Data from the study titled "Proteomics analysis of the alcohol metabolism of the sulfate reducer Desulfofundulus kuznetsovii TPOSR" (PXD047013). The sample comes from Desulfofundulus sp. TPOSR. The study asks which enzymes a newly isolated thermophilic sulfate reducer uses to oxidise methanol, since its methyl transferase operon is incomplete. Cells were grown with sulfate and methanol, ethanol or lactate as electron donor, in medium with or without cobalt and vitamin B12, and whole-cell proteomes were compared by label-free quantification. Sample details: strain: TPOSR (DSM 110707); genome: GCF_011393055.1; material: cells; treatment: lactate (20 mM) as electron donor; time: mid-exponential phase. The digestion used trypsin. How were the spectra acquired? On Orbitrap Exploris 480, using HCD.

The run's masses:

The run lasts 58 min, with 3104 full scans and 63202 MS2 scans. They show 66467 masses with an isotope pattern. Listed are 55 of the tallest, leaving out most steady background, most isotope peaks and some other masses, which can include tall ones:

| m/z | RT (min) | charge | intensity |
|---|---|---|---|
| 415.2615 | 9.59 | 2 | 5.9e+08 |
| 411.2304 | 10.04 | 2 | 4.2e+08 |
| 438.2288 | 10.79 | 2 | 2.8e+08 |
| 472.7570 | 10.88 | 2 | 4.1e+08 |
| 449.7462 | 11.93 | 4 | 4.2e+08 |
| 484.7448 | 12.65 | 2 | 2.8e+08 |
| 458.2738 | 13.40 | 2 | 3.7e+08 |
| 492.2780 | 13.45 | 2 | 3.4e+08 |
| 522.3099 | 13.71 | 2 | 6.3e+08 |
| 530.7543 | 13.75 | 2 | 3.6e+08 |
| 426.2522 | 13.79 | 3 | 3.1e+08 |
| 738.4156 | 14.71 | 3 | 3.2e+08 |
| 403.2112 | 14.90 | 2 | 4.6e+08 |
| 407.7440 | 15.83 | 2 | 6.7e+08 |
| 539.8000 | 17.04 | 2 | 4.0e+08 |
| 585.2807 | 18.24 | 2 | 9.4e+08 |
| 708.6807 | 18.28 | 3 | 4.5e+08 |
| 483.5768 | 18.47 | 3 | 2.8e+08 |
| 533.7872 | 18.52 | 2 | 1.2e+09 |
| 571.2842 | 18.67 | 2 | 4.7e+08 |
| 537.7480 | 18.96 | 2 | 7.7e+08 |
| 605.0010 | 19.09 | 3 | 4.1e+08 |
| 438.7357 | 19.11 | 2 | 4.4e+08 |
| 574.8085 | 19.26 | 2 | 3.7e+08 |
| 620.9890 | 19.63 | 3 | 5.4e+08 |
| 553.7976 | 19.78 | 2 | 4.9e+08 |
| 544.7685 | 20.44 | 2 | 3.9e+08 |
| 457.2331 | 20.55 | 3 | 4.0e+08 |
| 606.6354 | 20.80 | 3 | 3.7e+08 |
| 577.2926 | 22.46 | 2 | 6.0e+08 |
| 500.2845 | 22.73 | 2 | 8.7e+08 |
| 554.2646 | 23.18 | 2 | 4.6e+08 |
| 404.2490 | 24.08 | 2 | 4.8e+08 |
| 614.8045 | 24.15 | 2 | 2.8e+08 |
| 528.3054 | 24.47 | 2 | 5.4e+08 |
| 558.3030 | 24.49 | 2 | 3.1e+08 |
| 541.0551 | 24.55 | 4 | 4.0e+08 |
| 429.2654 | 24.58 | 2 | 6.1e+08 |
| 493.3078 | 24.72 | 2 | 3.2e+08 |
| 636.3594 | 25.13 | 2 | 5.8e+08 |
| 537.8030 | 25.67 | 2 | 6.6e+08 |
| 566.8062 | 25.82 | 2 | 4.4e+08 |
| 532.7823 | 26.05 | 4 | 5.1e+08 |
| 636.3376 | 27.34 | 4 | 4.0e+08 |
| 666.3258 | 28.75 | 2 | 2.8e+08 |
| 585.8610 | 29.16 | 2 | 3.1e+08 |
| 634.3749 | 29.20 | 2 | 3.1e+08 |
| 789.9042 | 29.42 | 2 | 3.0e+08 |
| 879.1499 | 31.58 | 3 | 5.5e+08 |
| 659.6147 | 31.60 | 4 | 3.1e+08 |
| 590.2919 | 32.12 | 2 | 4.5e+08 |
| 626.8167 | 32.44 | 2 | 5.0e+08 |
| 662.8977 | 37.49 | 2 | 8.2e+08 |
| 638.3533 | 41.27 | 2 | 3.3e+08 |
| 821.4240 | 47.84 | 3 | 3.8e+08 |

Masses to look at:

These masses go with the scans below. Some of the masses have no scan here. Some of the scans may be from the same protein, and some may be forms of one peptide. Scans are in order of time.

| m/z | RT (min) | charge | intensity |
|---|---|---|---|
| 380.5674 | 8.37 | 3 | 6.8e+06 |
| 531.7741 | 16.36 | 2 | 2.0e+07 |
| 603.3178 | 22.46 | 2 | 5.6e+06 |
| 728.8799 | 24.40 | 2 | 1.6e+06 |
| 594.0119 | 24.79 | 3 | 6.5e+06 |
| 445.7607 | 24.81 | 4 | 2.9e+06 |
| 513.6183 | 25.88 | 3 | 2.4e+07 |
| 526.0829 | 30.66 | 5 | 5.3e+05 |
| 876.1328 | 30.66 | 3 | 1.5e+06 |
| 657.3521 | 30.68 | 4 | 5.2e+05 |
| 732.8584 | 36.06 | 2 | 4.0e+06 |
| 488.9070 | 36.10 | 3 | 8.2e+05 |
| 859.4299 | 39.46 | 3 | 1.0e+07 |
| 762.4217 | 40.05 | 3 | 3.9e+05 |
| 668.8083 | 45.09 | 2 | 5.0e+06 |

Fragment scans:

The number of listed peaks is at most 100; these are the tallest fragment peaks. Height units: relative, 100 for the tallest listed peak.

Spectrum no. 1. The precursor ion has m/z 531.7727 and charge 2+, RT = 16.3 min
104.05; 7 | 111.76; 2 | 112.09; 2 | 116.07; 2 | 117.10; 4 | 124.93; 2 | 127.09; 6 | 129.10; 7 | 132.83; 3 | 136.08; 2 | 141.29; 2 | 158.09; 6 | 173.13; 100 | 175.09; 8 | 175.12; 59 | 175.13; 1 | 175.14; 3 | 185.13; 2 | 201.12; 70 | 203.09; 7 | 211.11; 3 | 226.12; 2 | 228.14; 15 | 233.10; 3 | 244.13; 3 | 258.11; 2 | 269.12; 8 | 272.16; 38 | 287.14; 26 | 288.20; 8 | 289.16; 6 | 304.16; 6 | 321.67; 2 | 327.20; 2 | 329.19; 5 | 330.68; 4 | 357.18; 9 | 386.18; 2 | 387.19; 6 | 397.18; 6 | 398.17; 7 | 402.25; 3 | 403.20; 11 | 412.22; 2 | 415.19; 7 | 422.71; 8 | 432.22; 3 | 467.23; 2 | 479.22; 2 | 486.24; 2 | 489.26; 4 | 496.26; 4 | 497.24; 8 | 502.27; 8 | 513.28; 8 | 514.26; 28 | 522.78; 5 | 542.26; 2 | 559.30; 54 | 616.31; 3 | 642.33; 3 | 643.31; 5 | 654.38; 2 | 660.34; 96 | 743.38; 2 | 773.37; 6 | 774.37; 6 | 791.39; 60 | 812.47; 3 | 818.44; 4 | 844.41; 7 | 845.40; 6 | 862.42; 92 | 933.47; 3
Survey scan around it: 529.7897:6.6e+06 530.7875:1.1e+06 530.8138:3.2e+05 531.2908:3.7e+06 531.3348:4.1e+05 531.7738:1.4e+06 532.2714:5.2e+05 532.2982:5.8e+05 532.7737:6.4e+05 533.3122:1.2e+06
Peak assignments: 173.13 = a2 | 660.34 = b7 | 862.42 = y8 | 201.12 = b2 | 791.39 = y7 | 175.12 = y1 | 559.30 = y5 | 272.16 = b3 | 403.20 = b4 | 175.09 = internal AM-28 | 422.71 = y8-18^2 | 502.27 = y4 | 844.41 = y8-18 | 104.05 = M immonium | 203.09 = internal AM | 289.16 = y2 | 774.37 = y7-17 | 773.37 = y7-18 | 845.40 = y8-17 | 158.09 = y1-17 | 387.19 = y7-18^2 | 643.31 = y6-17 | 330.68 = y6^2 | 233.10 = internal MT | 642.33 = b7-18 | 321.67 = y6-18^2 | 112.09 = R-17 immonium | 386.18 = y3-17 | 185.13 = internal LA | 486.24 = b5-18
Match: SLAMTGVNNR (99%)

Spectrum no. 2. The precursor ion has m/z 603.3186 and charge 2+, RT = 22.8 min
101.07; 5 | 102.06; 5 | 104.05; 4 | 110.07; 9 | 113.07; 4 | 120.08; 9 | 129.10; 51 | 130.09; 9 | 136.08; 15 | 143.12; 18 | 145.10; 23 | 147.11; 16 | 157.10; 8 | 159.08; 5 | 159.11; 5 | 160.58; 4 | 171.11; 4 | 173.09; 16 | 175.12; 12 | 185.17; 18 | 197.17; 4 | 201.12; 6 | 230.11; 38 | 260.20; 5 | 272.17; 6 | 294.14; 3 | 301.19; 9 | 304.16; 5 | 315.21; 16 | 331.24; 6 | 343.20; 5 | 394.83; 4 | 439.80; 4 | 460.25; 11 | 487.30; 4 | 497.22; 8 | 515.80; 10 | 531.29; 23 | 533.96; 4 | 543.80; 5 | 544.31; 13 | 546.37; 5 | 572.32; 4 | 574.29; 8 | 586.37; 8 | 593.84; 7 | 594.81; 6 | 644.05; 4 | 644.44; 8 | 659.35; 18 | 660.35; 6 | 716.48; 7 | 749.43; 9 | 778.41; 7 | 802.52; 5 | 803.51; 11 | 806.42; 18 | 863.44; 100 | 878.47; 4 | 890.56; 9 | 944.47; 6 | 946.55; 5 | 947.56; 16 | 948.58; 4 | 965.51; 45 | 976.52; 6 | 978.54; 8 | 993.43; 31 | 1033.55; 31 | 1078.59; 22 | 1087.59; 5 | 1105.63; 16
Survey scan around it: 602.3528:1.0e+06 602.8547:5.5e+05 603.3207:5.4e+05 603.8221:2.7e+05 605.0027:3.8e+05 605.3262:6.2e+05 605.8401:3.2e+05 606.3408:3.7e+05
Peak assignments: 863.44 = y8 | 230.11 = b3 | 1033.55 = y10 | 145.10 = a2 | 531.29 = y5 | 806.42 = y7 | 659.35 = y6 | 173.09 = b2 | 315.21 = a4 | 175.12 = y1 | 460.25 = y4 | 120.08 = F immonium | 594.81 = prec-17^2 | 976.52 = y9 | 343.20 = b4 | 102.06 = E immonium | 304.16 = y2 | 101.07 = Q immonium
Match: TAGIGFQAGVER (99%)

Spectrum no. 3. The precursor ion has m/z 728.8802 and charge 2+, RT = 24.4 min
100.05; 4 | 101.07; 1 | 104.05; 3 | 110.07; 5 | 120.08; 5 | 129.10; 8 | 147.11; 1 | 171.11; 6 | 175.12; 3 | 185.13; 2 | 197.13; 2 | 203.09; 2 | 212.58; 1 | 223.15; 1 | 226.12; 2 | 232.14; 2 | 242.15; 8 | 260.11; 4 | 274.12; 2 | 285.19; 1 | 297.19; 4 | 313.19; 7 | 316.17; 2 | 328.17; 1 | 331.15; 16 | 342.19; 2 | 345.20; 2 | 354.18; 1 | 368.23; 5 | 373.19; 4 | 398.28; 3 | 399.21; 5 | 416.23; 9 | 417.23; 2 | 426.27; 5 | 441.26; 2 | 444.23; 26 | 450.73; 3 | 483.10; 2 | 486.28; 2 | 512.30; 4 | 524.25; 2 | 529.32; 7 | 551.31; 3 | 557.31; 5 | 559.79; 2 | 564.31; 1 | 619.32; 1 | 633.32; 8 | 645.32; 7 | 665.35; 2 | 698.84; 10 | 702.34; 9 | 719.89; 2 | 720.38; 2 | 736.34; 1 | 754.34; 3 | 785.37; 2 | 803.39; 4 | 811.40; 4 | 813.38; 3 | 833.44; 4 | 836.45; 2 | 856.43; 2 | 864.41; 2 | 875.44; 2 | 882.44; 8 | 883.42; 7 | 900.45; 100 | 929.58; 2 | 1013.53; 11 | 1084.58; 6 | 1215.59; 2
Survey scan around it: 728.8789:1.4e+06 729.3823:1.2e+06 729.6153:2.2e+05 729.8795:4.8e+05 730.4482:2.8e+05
Peak assignments: 900.45 = y9 | 444.23 = b5 | 331.15 = internal GAMA | 1013.53 = y10 | 702.34 = y7 | 416.23 = a5 | 882.44 = y9-18 | 242.15 = b3 | 129.10 = y1-18 | 883.42 = y9-17 | 645.32 = y6 | 529.32 = a6 | 171.11 = b2 | 557.31 = b6 | 260.11 = internal GAM | 373.19 = b4 | 803.39 = y8 | 450.73 = y9^2 | 104.05 = M immonium | 203.09 = internal AM | 345.20 = a4 | 524.25 = internal PTGPGN | 274.12 = internal AMA | 147.11 = y1
Match: LGAMAIPTGPGNTEK (99%)

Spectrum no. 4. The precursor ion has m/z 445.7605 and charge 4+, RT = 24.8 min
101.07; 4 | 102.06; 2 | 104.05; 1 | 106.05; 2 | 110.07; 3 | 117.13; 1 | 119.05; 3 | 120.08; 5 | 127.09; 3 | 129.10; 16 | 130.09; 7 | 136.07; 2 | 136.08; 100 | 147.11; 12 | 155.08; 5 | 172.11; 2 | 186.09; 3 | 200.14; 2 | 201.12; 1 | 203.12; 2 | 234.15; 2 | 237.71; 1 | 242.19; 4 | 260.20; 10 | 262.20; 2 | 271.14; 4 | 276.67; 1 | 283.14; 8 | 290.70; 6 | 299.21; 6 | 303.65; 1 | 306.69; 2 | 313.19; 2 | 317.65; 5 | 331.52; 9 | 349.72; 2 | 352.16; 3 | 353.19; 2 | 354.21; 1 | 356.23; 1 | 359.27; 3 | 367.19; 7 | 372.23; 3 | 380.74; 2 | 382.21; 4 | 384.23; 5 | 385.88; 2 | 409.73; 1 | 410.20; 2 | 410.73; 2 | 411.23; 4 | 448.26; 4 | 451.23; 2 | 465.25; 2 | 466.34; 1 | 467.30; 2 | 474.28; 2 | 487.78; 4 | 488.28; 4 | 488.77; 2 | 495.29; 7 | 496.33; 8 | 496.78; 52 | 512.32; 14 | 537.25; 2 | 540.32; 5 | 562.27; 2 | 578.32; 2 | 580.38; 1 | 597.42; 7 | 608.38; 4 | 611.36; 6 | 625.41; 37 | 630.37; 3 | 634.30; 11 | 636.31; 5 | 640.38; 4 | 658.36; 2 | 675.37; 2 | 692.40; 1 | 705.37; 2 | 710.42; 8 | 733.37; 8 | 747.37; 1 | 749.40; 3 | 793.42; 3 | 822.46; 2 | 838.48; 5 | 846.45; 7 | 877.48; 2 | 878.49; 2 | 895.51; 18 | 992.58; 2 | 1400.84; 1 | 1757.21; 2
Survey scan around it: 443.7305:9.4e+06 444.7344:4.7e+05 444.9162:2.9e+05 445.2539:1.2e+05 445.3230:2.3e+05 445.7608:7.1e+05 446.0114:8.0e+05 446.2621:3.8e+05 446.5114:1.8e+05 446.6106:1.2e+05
Peak assignments: 136.08 = Y immonium | 496.78 = y9^2 | 625.41 = b6 | 895.51 = y8 | 129.10 = y1-18 | 512.32 = b5 | 147.11 = y1 | 634.30 = internal PGQVDH | 260.20 = y2 | 331.52 = y9^3 | 496.33 = y4 | 710.42 = y6 | 283.14 = internal PGQ | 597.42 = a6 | 495.29 = b5-17 | 130.09 = y1-17 | 299.21 = b3 | 611.36 = y5 | 155.08 = internal PG | 838.48 = y7 | 384.23 = internal GVNI | 448.26 = y8^2 | 382.21 = internal PGQV | 608.38 = b6-17 | 242.19 = b2 | 411.23 = y7-17^2 | 271.14 = internal GVN | 488.28 = y9-17^2 | 101.07 = Q immonium | 487.78 = y9-18^2 | 127.09 = internal PG-28 | 352.16 = internal VDH | 359.27 = y3 | 110.07 = H immonium | 186.09 = internal GQ | 451.23 = internal VDHV | 878.49 = y8-17 | 465.25 = internal DHVL | 578.32 = y10^2 | 410.73 = y7-18^2 | 877.48 = y8-18 | 385.88 = y10^3
Match: IKGVNIYPGQVDHVLK (99%)

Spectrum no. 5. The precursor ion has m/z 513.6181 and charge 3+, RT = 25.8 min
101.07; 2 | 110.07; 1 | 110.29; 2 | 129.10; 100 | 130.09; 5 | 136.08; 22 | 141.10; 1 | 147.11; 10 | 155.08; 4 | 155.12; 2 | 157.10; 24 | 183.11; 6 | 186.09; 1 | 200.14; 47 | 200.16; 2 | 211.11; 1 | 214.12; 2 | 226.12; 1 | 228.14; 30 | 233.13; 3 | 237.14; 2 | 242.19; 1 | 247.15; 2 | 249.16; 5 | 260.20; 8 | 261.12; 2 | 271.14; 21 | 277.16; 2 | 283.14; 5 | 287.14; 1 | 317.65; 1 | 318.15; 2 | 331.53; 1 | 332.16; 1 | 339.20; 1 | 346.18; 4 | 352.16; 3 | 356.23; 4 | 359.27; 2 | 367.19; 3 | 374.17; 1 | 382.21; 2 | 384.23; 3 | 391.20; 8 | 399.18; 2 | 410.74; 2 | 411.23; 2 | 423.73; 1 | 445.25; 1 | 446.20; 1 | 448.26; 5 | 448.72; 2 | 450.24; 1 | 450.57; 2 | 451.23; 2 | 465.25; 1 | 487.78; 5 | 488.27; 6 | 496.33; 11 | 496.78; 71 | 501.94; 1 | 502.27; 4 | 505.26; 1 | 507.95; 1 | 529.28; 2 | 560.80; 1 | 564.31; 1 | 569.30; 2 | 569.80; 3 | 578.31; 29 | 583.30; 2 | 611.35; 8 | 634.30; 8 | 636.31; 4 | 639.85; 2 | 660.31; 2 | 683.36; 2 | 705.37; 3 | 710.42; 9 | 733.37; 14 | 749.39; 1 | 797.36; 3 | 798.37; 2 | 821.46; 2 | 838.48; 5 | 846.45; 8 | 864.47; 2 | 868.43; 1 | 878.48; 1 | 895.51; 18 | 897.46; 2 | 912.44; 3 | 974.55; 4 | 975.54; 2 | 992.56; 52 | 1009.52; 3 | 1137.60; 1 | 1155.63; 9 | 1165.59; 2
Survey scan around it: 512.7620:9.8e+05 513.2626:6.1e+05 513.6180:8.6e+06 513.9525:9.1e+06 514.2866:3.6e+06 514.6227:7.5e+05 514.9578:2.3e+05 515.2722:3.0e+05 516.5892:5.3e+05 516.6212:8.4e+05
Against scan 4, this peptide measures about 241.18 Da lighter. Shared peaks include scan 4's y4, y5, y6, y7, y8, y8^2, y9^2 and y10^2. Moved by the same mass: scan 4's b5 to 271.14 (b3 here), b6 to 384.23 (b4 here).
Peak assignments: 129.10 = a2 | 496.78 = y9^2 | 992.56 = y9 | 200.14 = internal NI-28 | 228.14 = internal NI | 578.31 = y10^2 | 157.10 = b2 | 136.08 = Y immonium | 271.14 = b3 | 895.51 = y8 | 496.33 = y4 | 147.11 = y1 | 710.42 = y6 | 1155.63 = y10 | 391.20 = internal NIY | 634.30 = internal PGQVDH | 260.20 = y2 | 611.35 = y5 | 488.27 = y9-17^2 | 130.09 = y1-17 | 249.16 = internal IY-28 | 283.14 = internal PGQ | 838.48 = y7 | 448.26 = y8^2 | 487.78 = y9-18^2 | 356.23 = a4 | 974.55 = y9-18 | 155.08 = internal PG | 569.80 = y10-17^2 | 233.13 = internal YP-28 | 352.16 = internal VDH | 384.23 = b4 | 261.12 = internal YP | 411.23 = y7-17^2 | 382.21 = internal PGQV | 101.07 = Q immonium | 821.46 = y7-17 | 318.15 = internal YPG | 359.27 = y3 | 975.54 = y9-17 | 451.23 = internal VDHV | 683.36 = b7-18 | 214.12 = internal VN | 410.74 = y7-18^2 | 529.28 = b5-18 | 237.14 = internal HV | 277.16 = internal IY | 242.19 = y2-18 | 507.95 = prec-17^3 | 110.07 = H immonium | 878.48 = y8-17 | 186.09 = internal GQ | 446.20 = internal YPGQ | 465.25 = internal DHVL
Match: GVNIYPGQVDHVLK (99%)

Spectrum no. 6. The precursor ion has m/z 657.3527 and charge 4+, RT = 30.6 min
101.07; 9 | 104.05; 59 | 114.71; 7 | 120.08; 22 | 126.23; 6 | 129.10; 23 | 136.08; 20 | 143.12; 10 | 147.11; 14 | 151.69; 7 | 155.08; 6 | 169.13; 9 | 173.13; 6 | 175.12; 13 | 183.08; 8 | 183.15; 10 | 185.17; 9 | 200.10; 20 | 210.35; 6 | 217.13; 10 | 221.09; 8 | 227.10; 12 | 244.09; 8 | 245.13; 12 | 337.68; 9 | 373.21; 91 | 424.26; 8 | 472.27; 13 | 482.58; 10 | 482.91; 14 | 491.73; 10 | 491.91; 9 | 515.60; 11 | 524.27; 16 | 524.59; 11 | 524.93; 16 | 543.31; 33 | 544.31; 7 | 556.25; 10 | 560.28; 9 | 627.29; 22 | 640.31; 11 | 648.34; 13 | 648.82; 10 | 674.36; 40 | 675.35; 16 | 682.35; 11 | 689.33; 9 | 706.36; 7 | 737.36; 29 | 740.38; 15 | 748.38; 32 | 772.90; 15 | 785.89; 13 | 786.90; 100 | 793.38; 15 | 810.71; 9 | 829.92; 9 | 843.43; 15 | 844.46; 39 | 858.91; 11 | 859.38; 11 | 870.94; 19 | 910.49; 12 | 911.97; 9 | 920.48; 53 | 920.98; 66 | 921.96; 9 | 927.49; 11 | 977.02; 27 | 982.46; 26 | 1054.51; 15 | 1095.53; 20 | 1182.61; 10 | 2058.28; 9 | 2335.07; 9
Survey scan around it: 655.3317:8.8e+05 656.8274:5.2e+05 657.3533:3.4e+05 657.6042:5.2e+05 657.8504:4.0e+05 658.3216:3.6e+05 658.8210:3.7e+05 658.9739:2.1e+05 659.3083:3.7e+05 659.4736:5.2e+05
Peak assignments: 786.90 = b13^2 | 373.21 = y3 | 920.98 = b16^2 iso1 | 104.05 = M immonium | 920.48 = b16^2 | 674.36 = y6 | 844.46 = y8 | 543.31 = y5 | 977.02 = b17^2 | 129.10 = y1-18 | 120.08 = F immonium | 136.08 = Y immonium | 524.93 = b13^3 | 147.11 = y1 | 472.27 = y4 | 227.10 = internal PE | 245.13 = internal PF | 217.13 = internal PF-28 | 169.13 = a2 | 911.97 = b16-17^2 | 337.68 = y6^2
Match: VPFTDKHELRDAYPLGLMAVPEK (90%)

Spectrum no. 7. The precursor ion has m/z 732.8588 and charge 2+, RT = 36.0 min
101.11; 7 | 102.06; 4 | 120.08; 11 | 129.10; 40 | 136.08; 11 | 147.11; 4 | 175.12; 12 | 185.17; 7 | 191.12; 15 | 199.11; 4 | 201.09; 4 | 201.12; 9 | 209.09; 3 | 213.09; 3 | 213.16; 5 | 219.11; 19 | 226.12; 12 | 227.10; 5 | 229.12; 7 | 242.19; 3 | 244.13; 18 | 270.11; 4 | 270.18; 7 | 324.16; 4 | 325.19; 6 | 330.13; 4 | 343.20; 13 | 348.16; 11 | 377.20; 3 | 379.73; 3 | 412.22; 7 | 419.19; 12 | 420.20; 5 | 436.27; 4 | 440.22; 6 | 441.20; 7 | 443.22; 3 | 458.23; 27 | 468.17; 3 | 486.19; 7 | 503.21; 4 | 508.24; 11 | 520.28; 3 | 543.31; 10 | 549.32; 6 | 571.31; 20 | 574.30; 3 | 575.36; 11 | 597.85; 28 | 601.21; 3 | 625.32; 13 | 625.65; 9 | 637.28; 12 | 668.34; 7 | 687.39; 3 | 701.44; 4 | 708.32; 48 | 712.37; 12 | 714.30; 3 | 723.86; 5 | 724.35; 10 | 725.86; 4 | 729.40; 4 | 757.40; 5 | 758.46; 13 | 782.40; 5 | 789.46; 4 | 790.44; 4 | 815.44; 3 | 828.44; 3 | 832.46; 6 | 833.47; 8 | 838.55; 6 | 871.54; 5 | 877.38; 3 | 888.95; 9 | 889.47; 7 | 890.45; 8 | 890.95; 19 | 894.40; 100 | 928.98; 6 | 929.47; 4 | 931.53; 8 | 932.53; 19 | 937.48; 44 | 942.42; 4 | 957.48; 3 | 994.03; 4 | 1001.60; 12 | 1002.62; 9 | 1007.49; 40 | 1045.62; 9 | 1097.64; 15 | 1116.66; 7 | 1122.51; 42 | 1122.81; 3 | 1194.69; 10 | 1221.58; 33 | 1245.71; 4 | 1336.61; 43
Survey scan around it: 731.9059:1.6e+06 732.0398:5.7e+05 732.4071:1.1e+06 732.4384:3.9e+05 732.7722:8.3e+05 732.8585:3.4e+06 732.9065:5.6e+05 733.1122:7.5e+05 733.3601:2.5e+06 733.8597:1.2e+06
Peak assignments: 894.40 = y7 | 708.32 = y6 | 1336.61 = y11 | 1122.51 = y9 | 1007.49 = y8 | 1221.58 = y10 | 458.23 = b4 | 571.31 = b5 | 244.13 = b2 | 343.20 = b3 | 637.28 = y5 | 175.12 = y1 | 226.12 = b2-18 | 508.24 = y4 | 724.35 = prec-17^2 | 543.31 = a5 | 201.12 = internal DI-28 | 441.20 = b4-17 | 229.12 = internal DI | 101.11 = a1 | 325.19 = b3-18 | 440.22 = b4-18 | 227.10 = b2-17 | 201.09 = internal AE | 330.13 = internal DVD | 102.06 = E immonium | 957.48 = b8 | 443.22 = internal DVDI | 377.20 = y3 | 877.38 = y7-17
Match: KDVDIWAEMMAR (99%)

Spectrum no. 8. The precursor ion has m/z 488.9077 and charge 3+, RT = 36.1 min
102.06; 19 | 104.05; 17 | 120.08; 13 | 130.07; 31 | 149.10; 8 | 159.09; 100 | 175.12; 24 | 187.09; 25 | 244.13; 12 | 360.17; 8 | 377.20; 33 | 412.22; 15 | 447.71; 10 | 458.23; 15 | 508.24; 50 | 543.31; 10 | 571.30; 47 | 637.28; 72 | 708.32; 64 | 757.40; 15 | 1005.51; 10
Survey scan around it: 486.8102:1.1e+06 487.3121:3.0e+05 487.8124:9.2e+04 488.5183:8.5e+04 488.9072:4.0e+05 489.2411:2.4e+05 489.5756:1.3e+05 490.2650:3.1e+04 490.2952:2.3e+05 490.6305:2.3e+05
Same neutral mass as scan 7, in a different charge state and at about the same time. Shared peaks include that scan's b2, b4, b5, y1, y3, y4, y5 and y6.
Peak assignments: 159.09 = W immonium | 637.28 = y5 | 708.32 = y6 | 508.24 = y4 | 571.30 = b5 | 377.20 = y3 | 175.12 = y1 | 102.06 = E immonium | 104.05 = M immonium | 458.23 = b4 | 757.40 = b6 | 244.13 = b2 | 447.71 = y7^2 | 360.17 = y3-17
Match: KDVDIWAEMMAR (99%)

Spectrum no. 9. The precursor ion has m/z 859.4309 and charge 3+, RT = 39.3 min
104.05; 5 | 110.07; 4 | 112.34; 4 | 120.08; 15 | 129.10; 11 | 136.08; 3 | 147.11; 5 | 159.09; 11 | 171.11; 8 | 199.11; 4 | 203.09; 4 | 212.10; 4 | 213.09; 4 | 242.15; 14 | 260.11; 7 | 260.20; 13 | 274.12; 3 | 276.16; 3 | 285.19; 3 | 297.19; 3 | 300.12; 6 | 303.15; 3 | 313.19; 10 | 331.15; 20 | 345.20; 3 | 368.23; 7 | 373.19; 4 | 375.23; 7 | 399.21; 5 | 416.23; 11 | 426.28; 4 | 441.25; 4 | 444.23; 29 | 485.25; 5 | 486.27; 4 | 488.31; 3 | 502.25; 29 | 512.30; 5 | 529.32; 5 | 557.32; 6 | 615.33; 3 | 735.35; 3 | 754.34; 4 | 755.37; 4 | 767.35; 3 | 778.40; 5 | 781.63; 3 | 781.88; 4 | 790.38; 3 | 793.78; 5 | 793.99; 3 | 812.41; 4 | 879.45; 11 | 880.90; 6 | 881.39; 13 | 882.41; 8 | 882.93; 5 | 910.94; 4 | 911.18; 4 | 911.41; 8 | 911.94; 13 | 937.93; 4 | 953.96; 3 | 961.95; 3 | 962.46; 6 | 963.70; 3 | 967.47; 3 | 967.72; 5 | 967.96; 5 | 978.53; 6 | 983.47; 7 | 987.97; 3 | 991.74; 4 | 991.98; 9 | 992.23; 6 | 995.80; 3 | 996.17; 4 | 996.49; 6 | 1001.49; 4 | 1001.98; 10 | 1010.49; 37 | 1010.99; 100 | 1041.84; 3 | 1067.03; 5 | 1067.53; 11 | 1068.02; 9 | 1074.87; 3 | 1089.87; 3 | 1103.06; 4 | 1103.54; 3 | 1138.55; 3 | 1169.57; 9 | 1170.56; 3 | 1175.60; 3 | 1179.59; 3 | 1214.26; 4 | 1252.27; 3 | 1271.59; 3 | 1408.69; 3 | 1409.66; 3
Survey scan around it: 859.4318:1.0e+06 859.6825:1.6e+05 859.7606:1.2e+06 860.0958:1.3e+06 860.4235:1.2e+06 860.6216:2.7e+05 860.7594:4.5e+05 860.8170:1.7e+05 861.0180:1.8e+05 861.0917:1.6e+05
Against scan 3, the neutral mass is about 1119.53 Da heavier. The peaks in common include scan 3's b2, b3, b4, b5, b6 and y1.
Peak assignments: 1010.49 = y8 | 444.23 = b5 | 331.15 = internal GAMA | 242.15 = b3 | 260.20 = y2 | 879.45 = y7 | 1067.53 = y19^2 iso1 | 416.23 = a5 | 129.10 = y1-18 | 1001.98 = y18-17^2 | 171.11 = b2 | 260.11 = internal GAM | 375.23 = y3 | 557.32 = b6 | 104.05 = M immonium | 147.11 = y1 | 882.93 = y15^2 | 1067.03 = y19^2 | 529.32 = a6 | 373.19 = b4 | 212.10 = internal GPG | 1001.49 = y18-18^2 | 274.12 = internal AMA | 1138.55 = y9 | 488.31 = y4 | 961.95 = y17^2 | 345.20 = a4
Match: LGAMAIPTGPGNTEKQMEMMIDLK (99%)

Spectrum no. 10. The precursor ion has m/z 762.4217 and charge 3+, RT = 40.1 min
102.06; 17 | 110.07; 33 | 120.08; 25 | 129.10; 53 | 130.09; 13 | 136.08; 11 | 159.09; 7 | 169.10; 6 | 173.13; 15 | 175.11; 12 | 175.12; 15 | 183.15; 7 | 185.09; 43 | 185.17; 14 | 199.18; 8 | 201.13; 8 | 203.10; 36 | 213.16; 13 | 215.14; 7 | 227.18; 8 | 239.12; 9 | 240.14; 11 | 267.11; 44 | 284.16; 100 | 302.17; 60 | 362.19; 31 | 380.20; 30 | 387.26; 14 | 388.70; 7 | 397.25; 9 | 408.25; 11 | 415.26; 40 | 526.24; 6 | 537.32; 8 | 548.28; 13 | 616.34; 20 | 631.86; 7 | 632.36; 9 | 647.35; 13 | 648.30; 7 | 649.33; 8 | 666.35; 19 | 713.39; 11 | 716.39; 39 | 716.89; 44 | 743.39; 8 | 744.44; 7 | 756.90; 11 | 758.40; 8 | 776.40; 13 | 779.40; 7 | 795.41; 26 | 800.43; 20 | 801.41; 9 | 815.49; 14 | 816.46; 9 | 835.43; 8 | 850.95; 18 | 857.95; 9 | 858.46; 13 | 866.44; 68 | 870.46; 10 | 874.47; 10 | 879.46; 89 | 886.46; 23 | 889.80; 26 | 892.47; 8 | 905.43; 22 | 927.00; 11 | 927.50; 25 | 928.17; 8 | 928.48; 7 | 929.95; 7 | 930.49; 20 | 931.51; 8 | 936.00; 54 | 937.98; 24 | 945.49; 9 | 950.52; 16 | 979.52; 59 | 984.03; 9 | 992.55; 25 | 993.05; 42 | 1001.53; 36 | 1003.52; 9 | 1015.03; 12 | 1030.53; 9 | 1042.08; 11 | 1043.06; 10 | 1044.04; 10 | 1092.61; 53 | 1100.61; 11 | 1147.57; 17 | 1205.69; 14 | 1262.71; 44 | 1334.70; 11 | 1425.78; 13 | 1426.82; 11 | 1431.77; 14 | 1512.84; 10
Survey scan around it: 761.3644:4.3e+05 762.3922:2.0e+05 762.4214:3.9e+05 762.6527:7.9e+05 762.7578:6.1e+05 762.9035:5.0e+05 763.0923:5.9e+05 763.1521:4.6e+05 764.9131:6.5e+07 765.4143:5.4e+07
Peak assignments: 284.16 = b3-18 | 879.46 = y16^2 | 866.44 = y7 | 302.17 = b3 | 979.52 = y8 | 936.00 = y17^2 | 1092.61 = y9 | 1262.71 = y11 | 185.09 = b2-18 | 993.05 = y18^2 iso1 | 415.26 = b4 | 203.10 = b2 | 795.41 = y6 | 927.50 = y17-17^2 | 992.55 = y18^2 | 800.43 = y14^2 | 850.95 = y15^2 | 102.06 = E immonium | 175.12 = y1 | 173.13 = internal TV-28 | 185.17 = internal VL-28 | 387.26 = a4 | 1205.69 = y10 | 213.16 = internal VL | 1425.78 = y12 | 175.11 = a2 | 713.39 = y12^2 | 1042.08 = y19^2 | 927.00 = y17-18^2 | 136.08 = Y immonium | 756.90 = y13^2 | 870.46 = y16-18^2 | 397.25 = b4-18 | 632.36 = y11^2 iso1 | 984.03 = y18-17^2 | 537.32 = y4 | 649.33 = y5-17 | 199.18 = internal LI-28 | 227.18 = internal LI | 201.13 = internal TV | 631.86 = y11^2
Match: TTVLIGTSSYGLLLAEEAYKR (99%)
Likely interfering peptide: HEIPAVEELEKGPWPSFVADAKQEALR, 4+, precursor 762.40. Ions: 267.11 = b2 | 380.20 = b3 | 548.28 = b5 | 616.34 = y5 | 647.35 = b6 | 744.44 = y6 | 776.40 = b7 | 1100.61 = y10 | 1147.57 = b10 | 1431.77 = y13

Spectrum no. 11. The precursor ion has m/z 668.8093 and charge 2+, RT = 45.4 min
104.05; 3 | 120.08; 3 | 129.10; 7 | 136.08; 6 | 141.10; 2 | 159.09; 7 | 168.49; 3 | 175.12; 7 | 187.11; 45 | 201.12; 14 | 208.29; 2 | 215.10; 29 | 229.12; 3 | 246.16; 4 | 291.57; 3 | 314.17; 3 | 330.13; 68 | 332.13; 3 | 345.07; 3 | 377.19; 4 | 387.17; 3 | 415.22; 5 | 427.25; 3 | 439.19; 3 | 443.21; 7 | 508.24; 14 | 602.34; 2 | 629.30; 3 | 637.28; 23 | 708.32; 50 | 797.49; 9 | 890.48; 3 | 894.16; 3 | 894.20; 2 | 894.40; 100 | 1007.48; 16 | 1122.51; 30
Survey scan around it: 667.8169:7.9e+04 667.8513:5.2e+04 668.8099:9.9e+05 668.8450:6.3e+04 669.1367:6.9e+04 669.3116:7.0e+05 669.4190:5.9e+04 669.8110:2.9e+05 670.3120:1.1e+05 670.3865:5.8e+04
Compared with scan 8, the neutral mass is about 128.10 Da lighter. The peaks in common include that scan's y1, y3, y4, y5 and y6. Shifted by that mass: that scan's b4 to 330.13 (b3 here), b5 to 443.21 (b4 here).
Peak assignments: 894.40 = y7 | 330.13 = b3 | 708.32 = y6 | 187.11 = a2 | 1122.51 = y9 | 215.10 = b2 | 637.28 = y5 | 1007.48 = y8 | 508.24 = y4 | 201.12 = internal DI-28 | 443.21 = b4 | 175.12 = y1 | 159.09 = W immonium | 377.19 = y3 | 246.16 = y2 | 439.19 = y7-17^2 | 104.05 = M immonium | 229.12 = internal DI | 387.17 = internal WAE
Match: DVDIWAEMMAR (99%)

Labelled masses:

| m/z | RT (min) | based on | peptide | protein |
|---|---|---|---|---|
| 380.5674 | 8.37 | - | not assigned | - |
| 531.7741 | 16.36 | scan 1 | SLAMTGVNNR | Phenylacetate-coenzyme A ligase (A0A1M6APC6) |
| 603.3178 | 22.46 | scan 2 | TAGIGFQAGVER | Phenylacetate-coenzyme A ligase (A0A1M6APC6) |
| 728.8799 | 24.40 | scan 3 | LGAMAIPTGPGNTEK | Phenylacetate-coenzyme A ligase (A0A1M6APC6) |
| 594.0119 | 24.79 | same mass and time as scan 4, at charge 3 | IKGVNIYPGQVDHVLK | Phenylacetate-coenzyme A ligase (A0A1M6APC6) |
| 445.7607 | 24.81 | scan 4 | IKGVNIYPGQVDHVLK | Phenylacetate-coenzyme A ligase (A0A1M6APC6) |
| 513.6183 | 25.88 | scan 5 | GVNIYPGQVDHVLK | Phenylacetate-coenzyme A ligase (A0A1M6APC6) |
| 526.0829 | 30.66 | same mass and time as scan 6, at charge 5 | VPFTDKHELRDAYPLGLMAVPEK | Phenylacetate-coenzyme A ligase (A0A1M6APC6) |
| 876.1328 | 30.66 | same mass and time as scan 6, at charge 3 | VPFTDKHELRDAYPLGLMAVPEK | Phenylacetate-coenzyme A ligase (A0A1M6APC6) |
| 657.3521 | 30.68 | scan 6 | VPFTDKHELRDAYPLGLMAVPEK | Phenylacetate-coenzyme A ligase (A0A1M6APC6) |
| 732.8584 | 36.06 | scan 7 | KDVDIWAEMMAR | Phenylacetate-coenzyme A ligase (A0A1M6APC6) |
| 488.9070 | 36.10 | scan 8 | KDVDIWAEMMAR | Phenylacetate-coenzyme A ligase (A0A1M6APC6) |
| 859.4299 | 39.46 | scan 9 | LGAMAIPTGPGNTEKQMEMMIDLK | Phenylacetate-coenzyme A ligase (A0A1M6APC6) |
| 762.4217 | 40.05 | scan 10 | TTVLIGTSSYGLLLAEEAYKR | Phenylacetate-coenzyme A ligase (A0A1M6APC6) |
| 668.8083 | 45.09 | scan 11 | DVDIWAEMMAR | Phenylacetate-coenzyme A ligase (A0A1M6APC6) |

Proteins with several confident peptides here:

- Scans 1, 2, 3, 4, 5, 6, 7, 8, 9, 10 and 11: 10 peptides of Phenylacetate-coenzyme A ligase (SAMN02745219_00225, A0A1M6APC6, Desulfofundulus thermosubterraneus). These scans cover residues 63-85, 108-129, 142-198 and 334-349 of its 428 residues.